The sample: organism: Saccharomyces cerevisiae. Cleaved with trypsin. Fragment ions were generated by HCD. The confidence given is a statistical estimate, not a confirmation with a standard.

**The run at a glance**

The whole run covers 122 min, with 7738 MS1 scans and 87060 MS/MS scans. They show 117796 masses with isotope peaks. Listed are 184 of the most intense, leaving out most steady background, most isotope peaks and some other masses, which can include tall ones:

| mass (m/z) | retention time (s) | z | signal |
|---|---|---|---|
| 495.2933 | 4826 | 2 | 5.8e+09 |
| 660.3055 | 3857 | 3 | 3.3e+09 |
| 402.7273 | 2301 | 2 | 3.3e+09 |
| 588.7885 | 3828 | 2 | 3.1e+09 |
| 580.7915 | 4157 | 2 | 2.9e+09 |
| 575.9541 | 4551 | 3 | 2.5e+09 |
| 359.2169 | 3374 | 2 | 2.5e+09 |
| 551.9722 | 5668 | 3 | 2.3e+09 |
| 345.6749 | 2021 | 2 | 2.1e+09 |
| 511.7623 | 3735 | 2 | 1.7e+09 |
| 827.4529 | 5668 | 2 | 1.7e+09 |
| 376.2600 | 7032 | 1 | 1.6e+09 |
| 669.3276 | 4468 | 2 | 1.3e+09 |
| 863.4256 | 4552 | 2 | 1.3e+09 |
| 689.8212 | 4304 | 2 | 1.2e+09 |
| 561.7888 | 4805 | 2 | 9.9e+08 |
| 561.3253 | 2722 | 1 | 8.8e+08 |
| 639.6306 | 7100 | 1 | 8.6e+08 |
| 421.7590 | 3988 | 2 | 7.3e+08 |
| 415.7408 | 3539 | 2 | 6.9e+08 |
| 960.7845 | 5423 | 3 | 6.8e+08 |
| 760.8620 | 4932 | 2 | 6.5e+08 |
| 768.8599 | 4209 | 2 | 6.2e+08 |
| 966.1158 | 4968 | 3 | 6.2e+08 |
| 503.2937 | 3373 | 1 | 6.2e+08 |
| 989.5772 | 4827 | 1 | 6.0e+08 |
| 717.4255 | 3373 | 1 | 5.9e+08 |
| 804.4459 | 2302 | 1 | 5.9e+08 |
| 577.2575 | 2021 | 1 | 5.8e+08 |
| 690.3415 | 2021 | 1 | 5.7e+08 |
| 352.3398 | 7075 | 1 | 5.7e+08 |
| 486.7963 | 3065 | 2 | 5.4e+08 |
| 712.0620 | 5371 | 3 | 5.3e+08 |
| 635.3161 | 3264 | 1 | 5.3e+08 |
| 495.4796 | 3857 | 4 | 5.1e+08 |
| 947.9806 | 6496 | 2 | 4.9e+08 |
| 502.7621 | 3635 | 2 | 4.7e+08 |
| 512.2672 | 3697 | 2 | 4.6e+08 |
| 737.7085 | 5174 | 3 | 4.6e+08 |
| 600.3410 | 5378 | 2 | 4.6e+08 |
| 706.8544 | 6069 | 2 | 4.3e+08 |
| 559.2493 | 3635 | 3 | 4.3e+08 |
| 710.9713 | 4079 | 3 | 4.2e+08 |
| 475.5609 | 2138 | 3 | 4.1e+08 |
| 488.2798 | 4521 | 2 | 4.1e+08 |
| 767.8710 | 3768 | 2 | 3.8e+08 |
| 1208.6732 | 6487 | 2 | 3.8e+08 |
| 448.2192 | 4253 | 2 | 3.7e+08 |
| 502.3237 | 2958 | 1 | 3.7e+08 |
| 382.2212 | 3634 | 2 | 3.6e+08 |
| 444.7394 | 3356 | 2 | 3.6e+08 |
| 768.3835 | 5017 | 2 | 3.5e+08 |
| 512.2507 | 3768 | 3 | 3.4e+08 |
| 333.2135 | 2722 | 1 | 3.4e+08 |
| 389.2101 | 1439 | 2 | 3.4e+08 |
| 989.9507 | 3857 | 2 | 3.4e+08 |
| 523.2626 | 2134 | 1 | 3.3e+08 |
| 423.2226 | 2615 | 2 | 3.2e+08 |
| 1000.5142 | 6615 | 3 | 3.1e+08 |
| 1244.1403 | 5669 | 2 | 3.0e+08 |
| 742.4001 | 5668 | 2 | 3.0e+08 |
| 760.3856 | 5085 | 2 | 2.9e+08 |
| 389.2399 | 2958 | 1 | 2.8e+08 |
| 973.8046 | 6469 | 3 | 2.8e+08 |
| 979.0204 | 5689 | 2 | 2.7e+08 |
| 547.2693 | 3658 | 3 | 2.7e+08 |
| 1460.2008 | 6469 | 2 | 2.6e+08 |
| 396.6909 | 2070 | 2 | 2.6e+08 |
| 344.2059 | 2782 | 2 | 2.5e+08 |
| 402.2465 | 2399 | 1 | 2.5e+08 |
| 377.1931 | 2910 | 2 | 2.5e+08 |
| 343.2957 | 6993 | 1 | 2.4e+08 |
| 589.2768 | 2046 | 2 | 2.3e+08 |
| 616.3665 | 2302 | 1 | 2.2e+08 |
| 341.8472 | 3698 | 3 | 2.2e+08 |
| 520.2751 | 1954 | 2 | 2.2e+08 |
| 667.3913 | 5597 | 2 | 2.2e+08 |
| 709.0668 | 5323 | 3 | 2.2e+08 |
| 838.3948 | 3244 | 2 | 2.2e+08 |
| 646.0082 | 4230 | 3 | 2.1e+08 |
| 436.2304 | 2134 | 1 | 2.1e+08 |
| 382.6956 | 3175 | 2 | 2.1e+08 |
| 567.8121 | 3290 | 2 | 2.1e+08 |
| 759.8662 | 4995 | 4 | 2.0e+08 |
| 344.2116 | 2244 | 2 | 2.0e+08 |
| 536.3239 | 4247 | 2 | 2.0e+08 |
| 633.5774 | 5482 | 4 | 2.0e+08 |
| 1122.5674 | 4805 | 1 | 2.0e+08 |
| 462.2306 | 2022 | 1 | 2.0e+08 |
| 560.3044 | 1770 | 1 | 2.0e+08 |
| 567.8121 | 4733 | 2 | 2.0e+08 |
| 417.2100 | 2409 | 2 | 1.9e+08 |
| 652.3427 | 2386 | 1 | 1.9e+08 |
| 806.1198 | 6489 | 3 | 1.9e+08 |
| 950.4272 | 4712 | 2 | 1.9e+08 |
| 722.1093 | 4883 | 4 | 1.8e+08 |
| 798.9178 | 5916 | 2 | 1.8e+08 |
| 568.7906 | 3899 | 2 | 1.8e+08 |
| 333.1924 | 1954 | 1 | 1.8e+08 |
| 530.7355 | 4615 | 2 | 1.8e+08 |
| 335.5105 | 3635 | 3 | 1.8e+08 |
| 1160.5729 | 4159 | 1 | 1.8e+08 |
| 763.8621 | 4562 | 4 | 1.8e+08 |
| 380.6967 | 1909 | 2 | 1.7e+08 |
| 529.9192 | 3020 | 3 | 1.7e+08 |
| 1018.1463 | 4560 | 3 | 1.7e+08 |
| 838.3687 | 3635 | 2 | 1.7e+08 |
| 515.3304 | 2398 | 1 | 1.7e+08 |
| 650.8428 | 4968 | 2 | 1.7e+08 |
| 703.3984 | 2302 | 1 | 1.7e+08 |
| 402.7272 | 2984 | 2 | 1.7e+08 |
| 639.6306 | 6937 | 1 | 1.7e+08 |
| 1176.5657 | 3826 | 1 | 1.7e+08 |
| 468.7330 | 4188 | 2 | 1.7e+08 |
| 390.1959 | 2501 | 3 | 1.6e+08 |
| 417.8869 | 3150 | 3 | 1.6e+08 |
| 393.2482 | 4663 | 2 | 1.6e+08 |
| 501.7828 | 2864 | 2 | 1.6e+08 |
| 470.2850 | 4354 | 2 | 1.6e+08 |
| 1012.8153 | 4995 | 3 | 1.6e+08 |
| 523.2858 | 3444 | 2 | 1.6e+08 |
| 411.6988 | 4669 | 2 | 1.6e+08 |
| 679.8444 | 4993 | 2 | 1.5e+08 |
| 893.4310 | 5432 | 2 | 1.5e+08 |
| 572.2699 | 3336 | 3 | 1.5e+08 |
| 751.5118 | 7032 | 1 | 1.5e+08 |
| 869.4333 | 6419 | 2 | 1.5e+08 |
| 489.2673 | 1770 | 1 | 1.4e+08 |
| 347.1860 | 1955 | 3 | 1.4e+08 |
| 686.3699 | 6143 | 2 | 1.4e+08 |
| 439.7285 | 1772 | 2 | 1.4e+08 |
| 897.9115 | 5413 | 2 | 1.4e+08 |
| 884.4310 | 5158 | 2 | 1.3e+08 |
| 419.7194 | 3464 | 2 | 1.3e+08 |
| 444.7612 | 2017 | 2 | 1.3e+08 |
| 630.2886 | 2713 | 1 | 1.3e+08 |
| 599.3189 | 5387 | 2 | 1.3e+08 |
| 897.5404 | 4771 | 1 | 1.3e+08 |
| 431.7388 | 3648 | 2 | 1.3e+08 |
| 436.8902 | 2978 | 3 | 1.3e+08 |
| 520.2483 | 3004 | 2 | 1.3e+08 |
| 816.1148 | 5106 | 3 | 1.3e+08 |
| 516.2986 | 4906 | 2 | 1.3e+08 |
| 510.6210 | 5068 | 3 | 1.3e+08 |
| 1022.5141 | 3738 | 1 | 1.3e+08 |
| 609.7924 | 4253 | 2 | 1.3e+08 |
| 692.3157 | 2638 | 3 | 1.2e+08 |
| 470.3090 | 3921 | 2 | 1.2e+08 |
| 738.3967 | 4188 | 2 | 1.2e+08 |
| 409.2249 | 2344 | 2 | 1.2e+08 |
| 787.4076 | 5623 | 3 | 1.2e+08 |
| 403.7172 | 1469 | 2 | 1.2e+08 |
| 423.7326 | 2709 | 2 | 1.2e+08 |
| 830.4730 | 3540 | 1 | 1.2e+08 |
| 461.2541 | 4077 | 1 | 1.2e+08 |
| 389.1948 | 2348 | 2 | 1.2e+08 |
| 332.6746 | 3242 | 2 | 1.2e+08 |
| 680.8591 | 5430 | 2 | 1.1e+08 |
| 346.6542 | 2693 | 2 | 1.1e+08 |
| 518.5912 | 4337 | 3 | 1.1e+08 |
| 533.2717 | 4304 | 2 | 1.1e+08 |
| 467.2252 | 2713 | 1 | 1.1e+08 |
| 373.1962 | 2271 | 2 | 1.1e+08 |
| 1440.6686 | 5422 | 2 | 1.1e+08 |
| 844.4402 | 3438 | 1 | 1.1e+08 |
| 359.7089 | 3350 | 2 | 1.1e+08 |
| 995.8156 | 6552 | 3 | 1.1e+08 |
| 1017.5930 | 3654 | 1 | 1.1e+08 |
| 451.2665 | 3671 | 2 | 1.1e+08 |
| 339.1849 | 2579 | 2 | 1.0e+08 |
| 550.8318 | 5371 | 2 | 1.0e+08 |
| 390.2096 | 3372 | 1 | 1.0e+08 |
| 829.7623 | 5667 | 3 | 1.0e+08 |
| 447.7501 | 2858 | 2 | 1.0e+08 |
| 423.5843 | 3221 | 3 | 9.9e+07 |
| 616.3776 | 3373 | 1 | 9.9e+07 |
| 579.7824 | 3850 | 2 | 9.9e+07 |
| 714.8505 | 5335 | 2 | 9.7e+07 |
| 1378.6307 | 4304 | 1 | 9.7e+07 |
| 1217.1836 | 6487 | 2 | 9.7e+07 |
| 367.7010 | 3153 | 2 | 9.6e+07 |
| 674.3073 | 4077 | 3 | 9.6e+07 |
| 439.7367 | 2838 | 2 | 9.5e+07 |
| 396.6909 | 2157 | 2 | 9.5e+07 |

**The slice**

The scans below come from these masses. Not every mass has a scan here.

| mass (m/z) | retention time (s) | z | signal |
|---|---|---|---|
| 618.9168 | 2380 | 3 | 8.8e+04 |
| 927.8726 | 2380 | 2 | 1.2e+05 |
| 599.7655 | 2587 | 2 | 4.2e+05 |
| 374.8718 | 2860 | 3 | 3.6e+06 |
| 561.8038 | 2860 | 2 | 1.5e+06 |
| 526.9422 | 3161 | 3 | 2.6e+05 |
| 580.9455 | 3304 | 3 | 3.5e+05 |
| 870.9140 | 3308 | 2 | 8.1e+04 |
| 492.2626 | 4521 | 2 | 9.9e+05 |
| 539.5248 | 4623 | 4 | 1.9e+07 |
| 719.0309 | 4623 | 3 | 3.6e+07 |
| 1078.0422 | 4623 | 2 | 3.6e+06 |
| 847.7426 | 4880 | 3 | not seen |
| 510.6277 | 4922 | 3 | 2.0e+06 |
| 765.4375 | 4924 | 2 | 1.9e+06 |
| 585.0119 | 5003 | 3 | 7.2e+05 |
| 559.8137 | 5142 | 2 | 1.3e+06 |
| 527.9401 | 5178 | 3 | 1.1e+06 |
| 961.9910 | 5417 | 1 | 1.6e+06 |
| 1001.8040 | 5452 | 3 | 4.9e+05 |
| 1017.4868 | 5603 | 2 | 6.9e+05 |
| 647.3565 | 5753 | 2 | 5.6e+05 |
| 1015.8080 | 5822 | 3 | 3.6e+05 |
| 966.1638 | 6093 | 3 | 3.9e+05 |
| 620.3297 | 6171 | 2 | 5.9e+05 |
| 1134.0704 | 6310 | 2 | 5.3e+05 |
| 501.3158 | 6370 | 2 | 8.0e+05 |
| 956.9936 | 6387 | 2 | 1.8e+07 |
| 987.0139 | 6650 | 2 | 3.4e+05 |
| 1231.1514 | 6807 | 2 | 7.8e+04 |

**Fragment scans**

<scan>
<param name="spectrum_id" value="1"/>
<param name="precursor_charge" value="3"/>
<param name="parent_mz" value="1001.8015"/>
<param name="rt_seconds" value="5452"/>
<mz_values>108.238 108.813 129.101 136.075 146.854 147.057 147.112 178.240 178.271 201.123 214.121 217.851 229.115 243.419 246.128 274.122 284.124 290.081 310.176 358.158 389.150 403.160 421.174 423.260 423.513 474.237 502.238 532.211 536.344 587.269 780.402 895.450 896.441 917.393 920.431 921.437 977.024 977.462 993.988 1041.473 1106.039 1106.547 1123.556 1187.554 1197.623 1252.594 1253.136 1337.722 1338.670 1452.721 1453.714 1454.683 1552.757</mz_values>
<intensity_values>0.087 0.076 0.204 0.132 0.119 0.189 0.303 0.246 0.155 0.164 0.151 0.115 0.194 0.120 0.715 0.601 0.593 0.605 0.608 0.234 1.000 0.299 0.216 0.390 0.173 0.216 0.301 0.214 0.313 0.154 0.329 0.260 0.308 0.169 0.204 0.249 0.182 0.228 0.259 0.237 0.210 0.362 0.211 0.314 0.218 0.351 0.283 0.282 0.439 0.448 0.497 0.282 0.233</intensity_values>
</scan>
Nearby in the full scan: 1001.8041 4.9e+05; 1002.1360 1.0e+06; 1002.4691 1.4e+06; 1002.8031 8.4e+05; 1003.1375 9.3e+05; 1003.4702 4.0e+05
What each peak is:
147.11 → y1 +K
310.18 → y2 +Y
423.26 → y3 +L
536.34 → y4 +I
780.40 → y6 +ED
1452.72 → y12
920.43 → y15²⁺ +C[+71.0371]NV
274.12 → b2 +VC[+71.0371]
389.15 → b3 +D
502.24 → b4 +I
129.10 → y1-H2O
246.13 → a2
474.24 → a4
358.16 → internal DIE
403.16 → internal YEQ-H2O
421.17 → internal YEQ
532.21 → internal C[+71.0371]DIE
136.08 → Y immonium
1453.71 → y12+i
Candidate: VC[+71.0371]DIEYEQLC[+71.0371]NVDSKDINEDILYK
Probability: 90%

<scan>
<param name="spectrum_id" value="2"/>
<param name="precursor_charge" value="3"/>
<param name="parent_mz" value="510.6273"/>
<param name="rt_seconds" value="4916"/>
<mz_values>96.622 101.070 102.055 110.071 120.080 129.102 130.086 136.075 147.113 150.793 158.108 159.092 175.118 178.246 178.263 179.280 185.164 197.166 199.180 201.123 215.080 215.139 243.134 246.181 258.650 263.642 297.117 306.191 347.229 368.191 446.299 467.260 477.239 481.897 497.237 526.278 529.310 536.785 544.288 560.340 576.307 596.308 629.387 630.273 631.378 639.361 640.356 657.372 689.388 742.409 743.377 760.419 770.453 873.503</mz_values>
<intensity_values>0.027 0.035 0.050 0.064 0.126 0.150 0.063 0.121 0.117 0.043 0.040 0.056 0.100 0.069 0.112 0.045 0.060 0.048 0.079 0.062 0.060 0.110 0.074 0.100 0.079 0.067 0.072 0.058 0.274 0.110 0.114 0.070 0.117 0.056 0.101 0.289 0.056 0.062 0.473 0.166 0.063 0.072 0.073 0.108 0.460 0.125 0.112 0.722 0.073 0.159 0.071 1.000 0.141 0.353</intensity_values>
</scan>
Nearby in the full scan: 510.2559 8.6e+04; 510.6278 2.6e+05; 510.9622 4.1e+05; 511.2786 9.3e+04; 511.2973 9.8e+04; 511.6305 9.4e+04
What each peak is:
147.11 → y1 +K
246.18 → y2 +V
347.23 → y3 +T
446.30 → y4 +V
560.34 → y5 +N
631.38 → y6 +A
760.42 → y7 +E
873.50 → y8 +I
544.29 → b4
657.37 → b5 +L
770.45 → b6 +I
129.10 → y1-H2O
130.09 → y1-NH3
215.14 → y4-NH3²⁺
742.41 → y7-H2O
526.28 → b4-H2O
263.64 → b4-H2O²⁺
639.36 → b5-H2O
201.12 → internal VT
243.13 → internal IE
101.07 → Q immonium
102.06 → E immonium
159.09 → W immonium
Candidate: KWQTLIEANVTVK
Probability: 99%

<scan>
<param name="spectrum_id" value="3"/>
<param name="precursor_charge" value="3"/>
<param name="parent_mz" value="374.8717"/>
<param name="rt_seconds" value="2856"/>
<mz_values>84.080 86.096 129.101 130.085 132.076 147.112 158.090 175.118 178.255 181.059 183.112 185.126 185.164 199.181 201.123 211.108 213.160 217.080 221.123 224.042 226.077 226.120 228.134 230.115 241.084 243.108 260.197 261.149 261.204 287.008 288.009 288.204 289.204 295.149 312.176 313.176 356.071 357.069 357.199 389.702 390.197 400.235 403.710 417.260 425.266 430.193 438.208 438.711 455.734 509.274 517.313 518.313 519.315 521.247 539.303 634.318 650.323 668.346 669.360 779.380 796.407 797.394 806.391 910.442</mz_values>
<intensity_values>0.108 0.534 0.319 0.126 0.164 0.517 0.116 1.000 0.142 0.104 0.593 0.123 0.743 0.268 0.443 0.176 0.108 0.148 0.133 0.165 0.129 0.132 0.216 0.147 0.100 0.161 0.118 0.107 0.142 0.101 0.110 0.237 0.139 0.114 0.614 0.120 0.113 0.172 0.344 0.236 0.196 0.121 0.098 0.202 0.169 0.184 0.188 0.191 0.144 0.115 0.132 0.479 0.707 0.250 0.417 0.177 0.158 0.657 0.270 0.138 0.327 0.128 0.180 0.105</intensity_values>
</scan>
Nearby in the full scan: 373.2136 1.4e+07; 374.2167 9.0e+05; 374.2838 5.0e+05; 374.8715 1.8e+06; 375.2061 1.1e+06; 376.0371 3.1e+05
What each peak is:
175.12 → y1 +R
312.18 → y2 +H
425.27 → y3 +I
539.30 → y4 +N
668.35 → y5 +E
796.41 → y6 +Q
910.44 → y7 +N
455.73 → y7²⁺
213.16 → b2 +VL
158.09 → y1-NH3
295.15 → y2-NH3
779.38 → y6-NH3
389.70 → y6-H2O²⁺
390.20 → y6-NH3²⁺
185.16 → a2
86.10 → L/I immonium
Candidate: VLNQENIHR
Probability: 99%

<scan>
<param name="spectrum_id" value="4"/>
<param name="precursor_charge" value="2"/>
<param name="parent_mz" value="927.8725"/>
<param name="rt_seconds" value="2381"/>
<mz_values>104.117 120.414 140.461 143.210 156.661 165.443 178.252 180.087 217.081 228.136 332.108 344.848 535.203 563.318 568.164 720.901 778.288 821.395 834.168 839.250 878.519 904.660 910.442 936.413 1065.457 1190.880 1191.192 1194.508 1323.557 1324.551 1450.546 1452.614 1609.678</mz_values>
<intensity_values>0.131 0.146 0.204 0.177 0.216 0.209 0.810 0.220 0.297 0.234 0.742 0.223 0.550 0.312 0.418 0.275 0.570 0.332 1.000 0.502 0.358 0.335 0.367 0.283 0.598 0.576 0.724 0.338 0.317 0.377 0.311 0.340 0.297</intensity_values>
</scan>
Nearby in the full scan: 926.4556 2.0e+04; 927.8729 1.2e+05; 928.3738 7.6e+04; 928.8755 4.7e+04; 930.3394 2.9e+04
What each peak is:
563.32 → y5
821.40 → y7 +EE
936.41 → y8 +D
1065.46 → y9 +E
1194.51 → y10 +E
1323.56 → y11 +E
1452.61 → y12 +E
217.08 → b2 +SE
332.11 → b3 +D
1324.55 → y11+i
Candidate: SEDAEEEEDEESSNKK
Probability: 99%

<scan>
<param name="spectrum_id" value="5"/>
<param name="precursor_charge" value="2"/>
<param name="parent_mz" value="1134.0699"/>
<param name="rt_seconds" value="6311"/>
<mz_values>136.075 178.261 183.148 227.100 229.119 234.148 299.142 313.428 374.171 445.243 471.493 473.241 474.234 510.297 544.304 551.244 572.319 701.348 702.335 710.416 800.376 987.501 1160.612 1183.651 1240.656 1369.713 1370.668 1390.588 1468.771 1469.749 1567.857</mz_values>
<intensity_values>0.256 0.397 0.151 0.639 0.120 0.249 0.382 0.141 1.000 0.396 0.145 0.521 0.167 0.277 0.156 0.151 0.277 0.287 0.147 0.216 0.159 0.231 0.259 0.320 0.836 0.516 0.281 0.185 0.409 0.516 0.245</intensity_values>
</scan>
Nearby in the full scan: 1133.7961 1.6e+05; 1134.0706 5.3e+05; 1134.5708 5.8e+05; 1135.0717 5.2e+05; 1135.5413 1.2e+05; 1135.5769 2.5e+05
What each peak is:
234.15 → y2 +SK
510.30 → y4 +YI
710.42 → y6 +SL
1183.65 → y10
1240.66 → y11 +G
1369.71 → y12 +E
1468.77 → y13 +V
1567.86 → y14 +V
299.14 → a2
473.24 → internal PEFV
136.08 → Y immonium
Candidate: YYPEFVVEGPVNYSLYISK
Probability: 99%

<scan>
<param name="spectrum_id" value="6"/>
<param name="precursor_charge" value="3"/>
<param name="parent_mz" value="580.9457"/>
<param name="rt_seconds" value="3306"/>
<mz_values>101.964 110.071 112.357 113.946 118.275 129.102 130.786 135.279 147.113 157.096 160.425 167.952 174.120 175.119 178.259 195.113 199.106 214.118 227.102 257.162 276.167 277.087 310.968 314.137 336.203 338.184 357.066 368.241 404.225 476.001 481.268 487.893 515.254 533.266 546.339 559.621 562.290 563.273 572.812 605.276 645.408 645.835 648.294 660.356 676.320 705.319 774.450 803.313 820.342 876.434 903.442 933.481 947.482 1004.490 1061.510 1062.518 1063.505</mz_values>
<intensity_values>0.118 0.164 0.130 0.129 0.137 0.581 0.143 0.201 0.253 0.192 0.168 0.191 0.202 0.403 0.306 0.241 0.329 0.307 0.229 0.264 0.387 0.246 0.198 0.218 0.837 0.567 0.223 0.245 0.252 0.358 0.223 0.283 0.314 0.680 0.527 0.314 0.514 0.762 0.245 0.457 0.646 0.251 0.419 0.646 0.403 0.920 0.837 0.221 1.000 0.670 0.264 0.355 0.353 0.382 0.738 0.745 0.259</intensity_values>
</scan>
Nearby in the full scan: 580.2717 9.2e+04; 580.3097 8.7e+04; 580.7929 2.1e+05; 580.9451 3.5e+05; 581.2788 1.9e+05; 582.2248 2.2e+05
What each peak is:
175.12 → y1 +R
276.17 → y2 +T
404.23 → y3 +Q
533.27 → y4 +E
648.29 → y5 +D
705.32 → y6 +G
820.34 → y7 +D
336.20 → b3 +VVH
546.34 → b5 +PI
645.41 → b6 +V
774.45 → b7 +E
515.25 → y4-H2O
803.31 → y7-NH3
110.07 → H immonium
Candidate: VVHPIVEM[Oxidation]DGDEQTR
Probability: 99%

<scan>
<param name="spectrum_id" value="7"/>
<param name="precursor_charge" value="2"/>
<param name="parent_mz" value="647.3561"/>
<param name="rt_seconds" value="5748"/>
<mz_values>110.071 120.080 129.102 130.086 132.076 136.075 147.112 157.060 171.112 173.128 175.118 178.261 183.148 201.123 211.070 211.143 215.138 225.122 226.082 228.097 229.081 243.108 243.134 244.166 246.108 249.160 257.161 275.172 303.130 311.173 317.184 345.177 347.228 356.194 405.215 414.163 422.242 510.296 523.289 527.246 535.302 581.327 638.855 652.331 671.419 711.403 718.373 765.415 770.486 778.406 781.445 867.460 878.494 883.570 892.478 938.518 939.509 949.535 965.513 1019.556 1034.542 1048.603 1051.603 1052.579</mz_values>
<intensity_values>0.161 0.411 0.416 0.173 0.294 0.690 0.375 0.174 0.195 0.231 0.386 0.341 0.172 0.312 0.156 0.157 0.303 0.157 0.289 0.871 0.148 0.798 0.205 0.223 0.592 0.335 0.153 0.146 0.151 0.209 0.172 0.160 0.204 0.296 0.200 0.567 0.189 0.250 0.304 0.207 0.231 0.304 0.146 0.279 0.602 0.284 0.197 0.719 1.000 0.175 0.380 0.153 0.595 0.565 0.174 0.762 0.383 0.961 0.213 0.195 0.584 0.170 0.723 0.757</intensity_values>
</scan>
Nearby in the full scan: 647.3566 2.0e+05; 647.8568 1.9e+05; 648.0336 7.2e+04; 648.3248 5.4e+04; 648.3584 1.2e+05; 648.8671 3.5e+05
What each peak is:
147.11 → y1 +K
275.17 → y2 +Q
422.24 → y3 +F
523.29 → y4 +T
652.33 → y5 +E
765.42 → y6 +L
878.49 → y7 +I
949.54 → y8 +A
1048.60 → y9 +V
246.11 → b3 +SSA
345.18 → b4 +V
129.10 → y1-H2O
130.09 → y1-NH3
257.16 → y2-H2O
405.22 → y3-NH3
157.06 → b2-H2O
228.10 → b3-H2O
317.18 → a4
120.08 → F immonium
Candidate: SSAVAILETFQK
Probability: 99%

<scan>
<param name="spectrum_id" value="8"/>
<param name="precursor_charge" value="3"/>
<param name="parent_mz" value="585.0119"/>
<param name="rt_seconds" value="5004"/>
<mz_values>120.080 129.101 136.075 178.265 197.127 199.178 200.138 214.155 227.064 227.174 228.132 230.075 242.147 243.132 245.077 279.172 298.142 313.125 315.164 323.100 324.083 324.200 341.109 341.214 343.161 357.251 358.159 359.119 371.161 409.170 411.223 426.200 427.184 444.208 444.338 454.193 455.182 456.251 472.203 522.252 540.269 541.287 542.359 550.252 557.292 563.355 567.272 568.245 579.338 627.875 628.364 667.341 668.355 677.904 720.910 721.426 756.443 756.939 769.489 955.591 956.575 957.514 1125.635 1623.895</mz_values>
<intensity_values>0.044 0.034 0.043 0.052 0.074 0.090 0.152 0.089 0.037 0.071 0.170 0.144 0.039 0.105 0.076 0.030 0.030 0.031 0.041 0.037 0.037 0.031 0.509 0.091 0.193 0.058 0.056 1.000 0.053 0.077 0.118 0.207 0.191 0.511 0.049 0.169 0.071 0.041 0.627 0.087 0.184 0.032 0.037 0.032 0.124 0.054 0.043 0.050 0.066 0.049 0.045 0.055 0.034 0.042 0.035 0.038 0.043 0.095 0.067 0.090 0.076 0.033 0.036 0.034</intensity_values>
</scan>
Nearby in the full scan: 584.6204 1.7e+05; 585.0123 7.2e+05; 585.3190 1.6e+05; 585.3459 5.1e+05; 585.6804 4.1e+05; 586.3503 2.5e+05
What each peak is:
357.25 → y3 +PIK
542.36 → y5 +GK
769.49 → y7 +NL
955.59 → y9 +SV
563.36 → y11²⁺ +GI
627.88 → y12²⁺ +E
720.91 → y14²⁺ +SV
756.44 → y15²⁺ +A
242.15 → b2 +QI
129.10 → y1-H2O
667.34 → b7-H2O
214.16 → a2
579.34 → prec-NH3³⁺
Candidate: QIASVEGISVNLGKPIK
Probability: 90%

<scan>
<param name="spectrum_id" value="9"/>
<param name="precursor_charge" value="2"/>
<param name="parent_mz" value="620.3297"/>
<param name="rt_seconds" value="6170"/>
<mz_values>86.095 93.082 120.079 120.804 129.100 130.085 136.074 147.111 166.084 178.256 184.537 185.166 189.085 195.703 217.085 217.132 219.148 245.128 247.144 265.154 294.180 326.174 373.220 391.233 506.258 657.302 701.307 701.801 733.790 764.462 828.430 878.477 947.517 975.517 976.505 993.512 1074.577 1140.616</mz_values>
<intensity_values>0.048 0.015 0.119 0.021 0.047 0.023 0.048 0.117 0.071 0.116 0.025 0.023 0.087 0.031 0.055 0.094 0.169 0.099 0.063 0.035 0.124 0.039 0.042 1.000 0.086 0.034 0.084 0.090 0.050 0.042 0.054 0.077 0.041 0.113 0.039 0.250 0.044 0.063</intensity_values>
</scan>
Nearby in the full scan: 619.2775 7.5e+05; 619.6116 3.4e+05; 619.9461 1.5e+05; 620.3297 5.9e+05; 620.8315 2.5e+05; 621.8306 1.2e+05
What each peak is: none made
Candidate: unknown

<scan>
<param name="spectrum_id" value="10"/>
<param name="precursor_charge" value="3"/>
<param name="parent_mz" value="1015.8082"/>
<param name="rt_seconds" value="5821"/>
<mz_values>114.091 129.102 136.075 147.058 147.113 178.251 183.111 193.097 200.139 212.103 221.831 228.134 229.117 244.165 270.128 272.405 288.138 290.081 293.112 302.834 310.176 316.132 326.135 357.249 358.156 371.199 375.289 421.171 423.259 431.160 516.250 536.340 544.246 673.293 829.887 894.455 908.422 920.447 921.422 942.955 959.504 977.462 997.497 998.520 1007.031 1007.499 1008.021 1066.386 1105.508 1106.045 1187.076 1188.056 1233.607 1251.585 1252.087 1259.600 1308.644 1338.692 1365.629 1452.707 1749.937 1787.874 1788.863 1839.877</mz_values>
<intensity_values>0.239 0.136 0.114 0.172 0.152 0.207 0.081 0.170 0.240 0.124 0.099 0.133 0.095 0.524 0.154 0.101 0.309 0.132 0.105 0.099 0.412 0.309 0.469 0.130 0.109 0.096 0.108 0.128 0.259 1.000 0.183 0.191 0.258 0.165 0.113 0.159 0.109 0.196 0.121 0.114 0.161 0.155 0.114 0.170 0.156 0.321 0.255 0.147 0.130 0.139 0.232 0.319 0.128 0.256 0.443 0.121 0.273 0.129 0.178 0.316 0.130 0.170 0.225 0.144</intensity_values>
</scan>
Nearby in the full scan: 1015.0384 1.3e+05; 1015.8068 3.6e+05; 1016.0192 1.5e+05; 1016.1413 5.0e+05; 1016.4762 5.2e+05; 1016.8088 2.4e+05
What each peak is:
147.11 → y1 +K
310.18 → y2 +Y
423.26 → y3 +L
536.34 → y4 +I
894.46 → y7 +NED
1452.71 → y12
1839.88 → y15 +C[+71.0371]NV
920.45 → y15²⁺
1187.08 → y19²⁺
1251.59 → y20²⁺ +E
1365.63 → y22²⁺ +DI
316.13 → b2 +[+42.0106]-VC[+71.0371]
431.16 → b3 +D
544.25 → b4 +I
673.29 → b5 +E
129.10 → y1-H2O
114.09 → a1
288.14 → a2
516.25 → a4
421.17 → internal YEQ
136.08 → Y immonium
1252.09 → y20²⁺+i
Candidate: [+42.0106]-VC[+71.0371]DIEYEQLC[+71.0371]NVDSKDINEDILYK
Probability: 40%

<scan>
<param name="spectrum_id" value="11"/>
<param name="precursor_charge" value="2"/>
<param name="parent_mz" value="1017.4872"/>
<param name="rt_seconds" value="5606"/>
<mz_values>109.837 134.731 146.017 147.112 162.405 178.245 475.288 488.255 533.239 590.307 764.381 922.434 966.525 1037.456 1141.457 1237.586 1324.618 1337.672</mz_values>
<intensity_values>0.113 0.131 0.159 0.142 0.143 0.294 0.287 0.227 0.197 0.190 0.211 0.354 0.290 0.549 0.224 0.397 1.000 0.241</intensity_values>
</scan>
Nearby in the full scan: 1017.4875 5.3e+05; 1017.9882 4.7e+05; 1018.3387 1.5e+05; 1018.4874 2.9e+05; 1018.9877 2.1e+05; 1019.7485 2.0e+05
What each peak is:
147.11 → y1 +K
475.29 → y4 +INT
590.31 → y5 +D
764.38 → y7 +SS
922.43 → y9 +GT
1037.46 → y10 +D
1237.59 → y12 +SI
1324.62 → y13 +S
Candidate: FSTNFISSIDGTSSDINTK
Probability: 90%

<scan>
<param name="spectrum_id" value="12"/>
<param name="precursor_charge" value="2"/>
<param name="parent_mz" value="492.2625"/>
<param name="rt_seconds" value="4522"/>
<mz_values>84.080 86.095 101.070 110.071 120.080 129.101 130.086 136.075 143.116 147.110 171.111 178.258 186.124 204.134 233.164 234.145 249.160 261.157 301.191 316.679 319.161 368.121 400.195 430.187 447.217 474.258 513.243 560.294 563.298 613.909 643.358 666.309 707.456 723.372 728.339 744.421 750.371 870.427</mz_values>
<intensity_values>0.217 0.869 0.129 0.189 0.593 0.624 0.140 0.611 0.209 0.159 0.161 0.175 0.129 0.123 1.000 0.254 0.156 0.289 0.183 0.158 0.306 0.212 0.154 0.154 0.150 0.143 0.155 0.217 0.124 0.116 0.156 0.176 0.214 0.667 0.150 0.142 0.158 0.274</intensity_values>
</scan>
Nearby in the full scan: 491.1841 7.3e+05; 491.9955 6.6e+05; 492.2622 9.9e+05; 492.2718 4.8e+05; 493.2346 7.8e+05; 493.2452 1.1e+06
What each peak is:
147.11 → y1 +K
204.13 → y2 +G
319.16 → y3 +N[Deamidated]
447.22 → y4 +Q
560.29 → y5 +I
723.37 → y6 +Y
870.43 → y7 +F
261.16 → b2 +IF
129.10 → y1-H2O
130.09 → y1-NH3
186.12 → y2-H2O
430.19 → y4-NH3
233.16 → a2
84.08 → K-NH3 immonium
86.10 → L/I immonium
101.07 → Q immonium
120.08 → F immonium
136.08 → Y immonium
Candidate: IFYIQN[Deamidated]GK
Probability: 99%

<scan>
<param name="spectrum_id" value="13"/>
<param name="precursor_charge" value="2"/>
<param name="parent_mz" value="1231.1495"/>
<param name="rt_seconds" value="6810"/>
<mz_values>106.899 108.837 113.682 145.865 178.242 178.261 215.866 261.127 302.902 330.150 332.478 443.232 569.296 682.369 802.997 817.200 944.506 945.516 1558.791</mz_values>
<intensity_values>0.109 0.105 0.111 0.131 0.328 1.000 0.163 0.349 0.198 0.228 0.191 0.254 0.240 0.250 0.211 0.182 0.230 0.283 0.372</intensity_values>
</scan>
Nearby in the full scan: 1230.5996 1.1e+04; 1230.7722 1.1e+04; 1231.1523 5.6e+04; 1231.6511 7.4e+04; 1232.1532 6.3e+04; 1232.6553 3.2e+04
What each peak is:
569.30 → y5
682.37 → y6 +L
944.51 → y8 +YV
1558.79 → y14
261.13 → b2 +M[Oxidation]L
330.15 → b3-H2O
443.23 → b4-H2O
Candidate: M[Oxidation]LSLLSELSSNNIVYVLSSFTK
Probability: 60%

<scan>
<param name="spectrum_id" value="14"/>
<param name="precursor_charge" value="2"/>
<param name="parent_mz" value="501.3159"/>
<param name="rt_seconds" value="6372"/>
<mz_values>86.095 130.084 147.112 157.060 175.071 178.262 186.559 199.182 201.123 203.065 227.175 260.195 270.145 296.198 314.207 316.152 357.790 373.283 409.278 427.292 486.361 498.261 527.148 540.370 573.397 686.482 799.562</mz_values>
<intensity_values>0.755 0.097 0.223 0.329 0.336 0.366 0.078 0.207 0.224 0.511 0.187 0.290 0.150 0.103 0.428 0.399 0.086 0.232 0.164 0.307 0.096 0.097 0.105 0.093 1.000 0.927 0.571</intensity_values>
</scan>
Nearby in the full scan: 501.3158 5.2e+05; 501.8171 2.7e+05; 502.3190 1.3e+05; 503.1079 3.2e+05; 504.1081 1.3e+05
What each peak is:
147.11 → y1 +K
260.20 → y2 +I
373.28 → y3 +L
486.36 → y4 +I
573.40 → y5 +S
686.48 → y6 +L
799.56 → y7 +L
203.07 → b2 +SD
316.15 → b3 +L
130.08 → y1-NH3
498.26 → b5-H2O
175.07 → a2
199.18 → internal LL-CO
201.12 → internal LS
227.18 → internal LL
296.20 → internal LLS-H2O
314.21 → internal LLS
427.29 → internal LLSI
86.10 → L/I immonium
Candidate: SDLLSILIK
Probability: 99%

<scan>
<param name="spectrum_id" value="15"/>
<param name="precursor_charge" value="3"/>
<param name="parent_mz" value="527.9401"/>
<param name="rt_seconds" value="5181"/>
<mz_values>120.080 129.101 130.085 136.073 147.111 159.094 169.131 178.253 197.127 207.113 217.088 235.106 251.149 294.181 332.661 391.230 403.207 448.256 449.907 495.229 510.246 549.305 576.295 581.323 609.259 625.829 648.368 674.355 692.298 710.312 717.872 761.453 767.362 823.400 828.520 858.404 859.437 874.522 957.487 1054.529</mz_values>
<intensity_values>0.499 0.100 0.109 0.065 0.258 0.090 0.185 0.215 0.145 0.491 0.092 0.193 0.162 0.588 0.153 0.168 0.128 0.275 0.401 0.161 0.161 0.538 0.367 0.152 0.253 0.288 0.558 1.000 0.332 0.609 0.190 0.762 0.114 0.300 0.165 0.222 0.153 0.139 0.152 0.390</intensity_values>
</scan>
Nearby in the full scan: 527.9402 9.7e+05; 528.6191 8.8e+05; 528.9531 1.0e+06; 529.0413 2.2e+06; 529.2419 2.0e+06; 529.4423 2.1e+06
What each peak is:
147.11 → y1 +K
294.18 → y2 +F
576.30 → y9²⁺
625.83 → y10²⁺ +V
674.36 → y11²⁺ +P
449.91 → y11³⁺
717.87 → y12²⁺ +S
235.11 → b2 +FS
129.10 → y1-H2O
130.09 → y1-NH3
207.11 → a2
120.08 → F immonium
Candidate: FSPVIRDPNFDFK
Probability: 99%

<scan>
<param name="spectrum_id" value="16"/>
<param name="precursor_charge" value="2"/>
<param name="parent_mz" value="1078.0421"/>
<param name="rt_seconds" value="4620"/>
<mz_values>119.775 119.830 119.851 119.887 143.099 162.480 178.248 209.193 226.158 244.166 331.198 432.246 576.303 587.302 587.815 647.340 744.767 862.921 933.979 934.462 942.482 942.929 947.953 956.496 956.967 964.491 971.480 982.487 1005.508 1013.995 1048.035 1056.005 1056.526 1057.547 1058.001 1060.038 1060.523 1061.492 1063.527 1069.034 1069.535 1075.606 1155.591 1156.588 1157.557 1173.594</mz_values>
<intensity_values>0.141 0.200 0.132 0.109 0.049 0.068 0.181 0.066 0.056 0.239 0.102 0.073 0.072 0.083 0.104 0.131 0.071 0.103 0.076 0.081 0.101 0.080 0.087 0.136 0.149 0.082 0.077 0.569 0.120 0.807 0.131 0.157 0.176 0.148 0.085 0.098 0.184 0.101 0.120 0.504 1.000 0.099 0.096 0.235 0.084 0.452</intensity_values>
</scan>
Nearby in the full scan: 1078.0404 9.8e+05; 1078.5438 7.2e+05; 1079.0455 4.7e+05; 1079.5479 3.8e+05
What each peak is:
244.17 → y2 +PK
331.20 → y3 +S
432.25 → y4 +T
576.30 → y6 +GS
647.34 → y7 +A
982.49 → y10 +TYA
971.48 → y18²⁺
1173.59 → b10
587.30 → b10²⁺
1155.59 → b10-H2O
1156.59 → b10-NH3
947.95 → b18-NH3²⁺
1069.03 → prec-H2O²⁺
1069.54 → prec-NH3²⁺
Candidate: GRREEIFGLDTYAAGSTSPK
Probability: 90%

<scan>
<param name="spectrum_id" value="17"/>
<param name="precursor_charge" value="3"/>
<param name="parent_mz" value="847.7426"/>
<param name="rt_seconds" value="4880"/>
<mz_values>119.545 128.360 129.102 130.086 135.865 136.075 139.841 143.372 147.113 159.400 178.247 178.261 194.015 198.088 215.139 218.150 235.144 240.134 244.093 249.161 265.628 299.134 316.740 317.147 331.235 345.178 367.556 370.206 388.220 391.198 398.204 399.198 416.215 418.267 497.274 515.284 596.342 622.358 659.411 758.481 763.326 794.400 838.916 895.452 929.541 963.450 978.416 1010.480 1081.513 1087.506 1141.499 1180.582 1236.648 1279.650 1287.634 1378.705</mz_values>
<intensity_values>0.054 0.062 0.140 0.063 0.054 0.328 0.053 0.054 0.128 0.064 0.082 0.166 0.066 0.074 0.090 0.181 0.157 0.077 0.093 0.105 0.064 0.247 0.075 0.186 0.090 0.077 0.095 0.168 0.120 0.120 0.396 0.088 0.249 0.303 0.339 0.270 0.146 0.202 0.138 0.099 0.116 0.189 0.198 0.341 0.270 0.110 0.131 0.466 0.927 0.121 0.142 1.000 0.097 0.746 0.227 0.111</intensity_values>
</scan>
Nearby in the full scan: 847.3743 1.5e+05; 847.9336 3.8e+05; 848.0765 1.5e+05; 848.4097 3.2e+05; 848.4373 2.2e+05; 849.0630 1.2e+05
What each peak is:
147.11 → y1 +K
218.15 → y2 +A
331.24 → y3 +I
418.27 → y4 +S
659.41 → y6 +QI
758.48 → y7 +V
929.54 → y9 +GN
391.20 → b3 +YVQ
763.33 → b6 +ENE
978.42 → b8 +SQ
129.10 → y1-H2O
130.09 → y1-NH3
1180.58 → y21-H2O²⁺
235.14 → a2
399.20 → internal QGNV
136.08 → Y immonium
Candidate: YVQENESQYIDDQGNVQISIAK
Probability: 99%

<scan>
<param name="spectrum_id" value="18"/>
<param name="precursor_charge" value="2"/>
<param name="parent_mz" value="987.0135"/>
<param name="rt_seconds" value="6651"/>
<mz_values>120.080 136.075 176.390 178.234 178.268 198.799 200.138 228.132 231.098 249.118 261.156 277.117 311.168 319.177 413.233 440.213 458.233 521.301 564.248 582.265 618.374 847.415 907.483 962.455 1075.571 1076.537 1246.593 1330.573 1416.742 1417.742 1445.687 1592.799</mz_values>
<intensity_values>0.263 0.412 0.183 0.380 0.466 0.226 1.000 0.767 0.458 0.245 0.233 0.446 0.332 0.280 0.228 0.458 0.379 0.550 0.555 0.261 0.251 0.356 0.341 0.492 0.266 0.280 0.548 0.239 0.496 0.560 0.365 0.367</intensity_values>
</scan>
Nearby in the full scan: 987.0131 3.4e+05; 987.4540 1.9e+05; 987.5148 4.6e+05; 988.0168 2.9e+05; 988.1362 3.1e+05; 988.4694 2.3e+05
What each peak is:
261.16 → y2 +NK
521.30 → y4 +FL
1416.74 → y12
228.13 → b2 +NI
458.23 → b4 +TE
311.17 → b3-H2O
440.21 → b4-H2O
200.14 → a2
120.08 → F immonium
1417.74 → y12+i
Candidate: NITEVGTMNVFFVFLNK
Probability: 90%

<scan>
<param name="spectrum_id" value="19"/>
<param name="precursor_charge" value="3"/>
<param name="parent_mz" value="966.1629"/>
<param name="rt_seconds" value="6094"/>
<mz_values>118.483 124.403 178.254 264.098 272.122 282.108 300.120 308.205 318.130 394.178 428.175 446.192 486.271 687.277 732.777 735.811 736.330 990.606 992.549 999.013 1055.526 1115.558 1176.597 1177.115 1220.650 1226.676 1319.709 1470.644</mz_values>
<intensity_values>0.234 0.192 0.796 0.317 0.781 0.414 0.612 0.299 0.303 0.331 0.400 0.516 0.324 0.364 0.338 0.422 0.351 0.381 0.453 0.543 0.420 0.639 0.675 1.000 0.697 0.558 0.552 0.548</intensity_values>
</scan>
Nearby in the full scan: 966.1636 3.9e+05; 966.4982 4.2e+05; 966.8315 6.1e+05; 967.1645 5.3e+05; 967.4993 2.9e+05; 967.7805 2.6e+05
What each peak is:
992.55 → y9
1220.65 → y11 +DL
1319.71 → y12 +V
999.01 → y19²⁺
1176.60 → y23²⁺
318.13 → b3 +[Acetyl]-SST
446.19 → b4 +Q
300.12 → b3-H2O
428.18 → b4-H2O
Candidate: [Acetyl]-SSTQVGNALSSSTTTLVDLSNSTVTQKK
Probability: 90%

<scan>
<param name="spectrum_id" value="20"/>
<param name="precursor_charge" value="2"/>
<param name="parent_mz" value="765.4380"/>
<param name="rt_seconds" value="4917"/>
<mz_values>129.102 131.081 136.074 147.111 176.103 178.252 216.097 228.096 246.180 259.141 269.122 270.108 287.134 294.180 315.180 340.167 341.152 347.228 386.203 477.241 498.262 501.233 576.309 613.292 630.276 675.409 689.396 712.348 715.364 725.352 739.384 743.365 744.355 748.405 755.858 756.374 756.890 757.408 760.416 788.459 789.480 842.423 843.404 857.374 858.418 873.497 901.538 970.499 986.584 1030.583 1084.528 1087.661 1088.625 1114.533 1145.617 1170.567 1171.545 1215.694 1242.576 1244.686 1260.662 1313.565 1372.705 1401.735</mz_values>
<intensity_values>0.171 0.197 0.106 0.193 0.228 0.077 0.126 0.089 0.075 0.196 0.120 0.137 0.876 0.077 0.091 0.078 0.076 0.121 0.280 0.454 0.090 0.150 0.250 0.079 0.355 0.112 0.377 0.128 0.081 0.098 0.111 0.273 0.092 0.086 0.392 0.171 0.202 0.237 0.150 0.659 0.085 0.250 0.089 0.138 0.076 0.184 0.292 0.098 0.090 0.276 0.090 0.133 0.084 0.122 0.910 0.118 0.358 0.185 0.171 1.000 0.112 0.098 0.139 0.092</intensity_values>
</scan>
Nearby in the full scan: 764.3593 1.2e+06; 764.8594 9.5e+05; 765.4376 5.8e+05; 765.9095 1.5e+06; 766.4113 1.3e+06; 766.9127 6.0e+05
The same neutral mass as scan 2, at another charge and at about the same time. Shared peaks include scan 2's y1, y2, y3, y7 and y8.
What each peak is:
147.11 → y1 +K
246.18 → y2 +V
347.23 → y3 +T
760.42 → y7
873.50 → y8 +I
986.58 → y9 +L
1215.69 → y11 +QT
315.18 → b2 +KW
129.10 → y1-H2O
Candidate: KWQTLIEANVTVK
Probability: 90%

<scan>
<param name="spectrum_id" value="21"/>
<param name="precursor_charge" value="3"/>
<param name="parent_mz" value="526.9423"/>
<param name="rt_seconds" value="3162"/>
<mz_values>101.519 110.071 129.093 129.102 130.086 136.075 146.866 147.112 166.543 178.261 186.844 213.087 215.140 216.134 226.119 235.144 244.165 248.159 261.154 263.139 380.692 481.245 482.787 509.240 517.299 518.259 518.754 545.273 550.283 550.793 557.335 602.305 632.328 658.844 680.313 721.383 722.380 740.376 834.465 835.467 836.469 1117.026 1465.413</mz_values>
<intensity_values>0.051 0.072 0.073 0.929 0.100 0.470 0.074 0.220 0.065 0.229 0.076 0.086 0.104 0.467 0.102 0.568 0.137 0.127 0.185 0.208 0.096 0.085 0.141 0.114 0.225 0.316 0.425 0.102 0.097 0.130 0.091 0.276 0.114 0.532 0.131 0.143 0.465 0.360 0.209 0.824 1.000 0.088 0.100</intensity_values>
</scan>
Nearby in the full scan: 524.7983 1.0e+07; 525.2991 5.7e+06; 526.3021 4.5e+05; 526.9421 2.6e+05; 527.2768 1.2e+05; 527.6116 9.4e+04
What each peak is:
147.11 → y1 +K
261.15 → y2 +N
632.33 → y5 +EEI
545.27 → y9²⁺
602.31 → y10²⁺ +N
658.84 → y11²⁺ +L
740.38 → y12²⁺ +Y
263.14 → b2 +VY
129.10 → y1-H2O
130.09 → y1-NH3
235.14 → a2
136.08 → Y immonium
Candidate: VYLNSQNKEEINK
Probability: 99%

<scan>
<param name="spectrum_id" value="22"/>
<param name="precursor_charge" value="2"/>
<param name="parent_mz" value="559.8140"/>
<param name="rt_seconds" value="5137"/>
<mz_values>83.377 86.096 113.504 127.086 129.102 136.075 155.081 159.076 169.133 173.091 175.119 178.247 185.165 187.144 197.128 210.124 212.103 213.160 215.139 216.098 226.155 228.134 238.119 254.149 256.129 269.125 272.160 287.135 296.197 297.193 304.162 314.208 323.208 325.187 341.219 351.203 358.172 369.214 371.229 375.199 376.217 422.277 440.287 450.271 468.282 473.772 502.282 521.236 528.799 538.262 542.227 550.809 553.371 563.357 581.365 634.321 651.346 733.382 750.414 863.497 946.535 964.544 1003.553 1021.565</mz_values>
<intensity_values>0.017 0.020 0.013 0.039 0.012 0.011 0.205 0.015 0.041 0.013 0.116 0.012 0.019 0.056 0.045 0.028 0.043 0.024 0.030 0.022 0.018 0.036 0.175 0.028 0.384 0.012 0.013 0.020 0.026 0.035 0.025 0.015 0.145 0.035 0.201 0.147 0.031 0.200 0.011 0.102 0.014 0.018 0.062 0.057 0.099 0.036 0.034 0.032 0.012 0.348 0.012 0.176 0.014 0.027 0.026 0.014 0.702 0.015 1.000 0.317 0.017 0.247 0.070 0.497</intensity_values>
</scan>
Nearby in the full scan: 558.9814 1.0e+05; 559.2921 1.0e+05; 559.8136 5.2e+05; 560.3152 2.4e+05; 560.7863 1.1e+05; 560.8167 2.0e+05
What each peak is:
175.12 → y1 +R
304.16 → y2 +E
375.20 → y3 +A
538.26 → y4 +Y
651.35 → y5 +L
750.41 → y6 +V
863.50 → y7 +I
964.54 → y8 +T
1021.57 → y9 +G
155.08 → b2 +PG
256.13 → b3 +T
369.21 → b4 +I
468.28 → b5 +V
581.37 → b6 +L
287.14 → y2-NH3
358.17 → y3-NH3
521.24 → y4-NH3
634.32 → y5-NH3
733.38 → y6-NH3
946.54 → y8-H2O
473.77 → y8-H2O²⁺
1003.55 → y9-H2O
502.28 → y9-H2O²⁺
238.12 → b3-H2O
351.20 → b4-H2O
450.27 → b5-H2O
563.36 → b6-H2O
127.09 → a2
228.13 → a3
341.22 → a4
440.29 → a5
553.37 → a6
550.81 → prec-H2O²⁺
159.08 → internal GT
185.17 → internal IV-CO
187.14 → internal TI-CO
197.13 → internal TI-H2O
213.16 → internal IV
215.14 → internal TI
254.15 → internal GTI-H2O
272.16 → internal GTI
296.20 → internal TIV-H2O
314.21 → internal TIV
371.23 → internal GTIV
86.10 → L/I immonium
136.08 → Y immonium
Candidate: PGTIVLYAER
Probability: 99%

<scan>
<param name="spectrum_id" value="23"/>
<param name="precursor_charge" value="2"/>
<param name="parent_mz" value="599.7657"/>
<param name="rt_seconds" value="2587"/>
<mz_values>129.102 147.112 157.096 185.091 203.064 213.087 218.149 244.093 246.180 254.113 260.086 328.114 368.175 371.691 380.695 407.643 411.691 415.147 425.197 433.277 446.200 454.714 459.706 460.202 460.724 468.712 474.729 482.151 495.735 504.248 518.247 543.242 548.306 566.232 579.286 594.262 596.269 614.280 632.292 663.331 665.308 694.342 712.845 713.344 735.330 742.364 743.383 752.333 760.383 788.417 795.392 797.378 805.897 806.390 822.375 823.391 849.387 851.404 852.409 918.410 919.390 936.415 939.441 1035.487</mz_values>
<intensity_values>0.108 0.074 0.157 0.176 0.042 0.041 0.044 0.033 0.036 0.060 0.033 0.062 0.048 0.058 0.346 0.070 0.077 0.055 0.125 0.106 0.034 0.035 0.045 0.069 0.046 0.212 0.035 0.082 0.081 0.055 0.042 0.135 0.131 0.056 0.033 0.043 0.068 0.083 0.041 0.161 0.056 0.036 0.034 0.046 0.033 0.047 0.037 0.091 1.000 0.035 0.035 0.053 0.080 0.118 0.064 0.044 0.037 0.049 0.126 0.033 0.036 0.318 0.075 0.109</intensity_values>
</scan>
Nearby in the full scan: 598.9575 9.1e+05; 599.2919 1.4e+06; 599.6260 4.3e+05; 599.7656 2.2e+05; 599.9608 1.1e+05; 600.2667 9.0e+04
What each peak is:
147.11 → y1 +K
246.18 → y2 +V
694.34 → y6
795.39 → y7 +T
852.41 → y8 +G
939.44 → y9 +S
203.06 → b2 +SN[Deamidated]
260.09 → b3 +G
129.10 → y1-H2O
788.42 → y8-CH4SO
Candidate: SN[Deamidated]GSGTM[Oxidation]SDVVK
Probability: 90%

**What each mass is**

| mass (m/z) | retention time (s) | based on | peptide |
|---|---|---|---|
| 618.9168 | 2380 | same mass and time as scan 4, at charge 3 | SEDAEEEEDEESSNKK |
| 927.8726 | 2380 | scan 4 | SEDAEEEEDEESSNKK |
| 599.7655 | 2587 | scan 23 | SN[Deamidated]GSGTM[Oxidation]SDVVK |
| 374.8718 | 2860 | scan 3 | VLNQENIHR |
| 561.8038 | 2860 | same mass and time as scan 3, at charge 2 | VLNQENIHR |
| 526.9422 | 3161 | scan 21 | VYLNSQNKEEINK |
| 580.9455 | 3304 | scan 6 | VVHPIVEM[Oxidation]DGDEQTR |
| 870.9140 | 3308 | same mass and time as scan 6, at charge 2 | VVHPIVEM[Oxidation]DGDEQTR |
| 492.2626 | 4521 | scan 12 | IFYIQN[Deamidated]GK |
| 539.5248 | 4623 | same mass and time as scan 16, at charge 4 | GRREEIFGLDTYAAGSTSPK |
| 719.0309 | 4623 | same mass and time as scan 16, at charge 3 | GRREEIFGLDTYAAGSTSPK |
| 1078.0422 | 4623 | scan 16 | GRREEIFGLDTYAAGSTSPK |
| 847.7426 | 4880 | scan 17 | YVQENESQYIDDQGNVQISIAK |
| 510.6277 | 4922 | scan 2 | KWQTLIEANVTVK |
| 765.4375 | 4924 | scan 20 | KWQTLIEANVTVK |
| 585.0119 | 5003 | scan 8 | QIASVEGISVNLGKPIK |
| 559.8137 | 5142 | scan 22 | PGTIVLYAER |
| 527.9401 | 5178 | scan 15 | FSPVIRDPNFDFK |
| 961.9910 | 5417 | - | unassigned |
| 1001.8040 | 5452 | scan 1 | VC[+71.0371]DIEYEQLC[+71.0371]NVDSKDINEDILYK |
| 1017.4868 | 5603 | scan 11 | FSTNFISSIDGTSSDINTK |
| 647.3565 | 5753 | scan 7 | SSAVAILETFQK |
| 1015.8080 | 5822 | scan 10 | [+42.0106]-VC[+71.0371]DIEYEQLC[+71.0371]NVDSKDINEDILYK (only a guess) |
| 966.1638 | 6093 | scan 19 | [Acetyl]-SSTQVGNALSSSTTTLVDLSNSTVTQKK |
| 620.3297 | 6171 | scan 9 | unassigned |
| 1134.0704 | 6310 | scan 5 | YYPEFVVEGPVNYSLYISK |
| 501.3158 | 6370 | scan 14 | SDLLSILIK |
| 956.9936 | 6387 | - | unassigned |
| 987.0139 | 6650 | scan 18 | NITEVGTMNVFFVFLNK |
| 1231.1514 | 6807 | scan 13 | M[Oxidation]LSLLSELSSNNIVYVLSSFTK (uncertain) |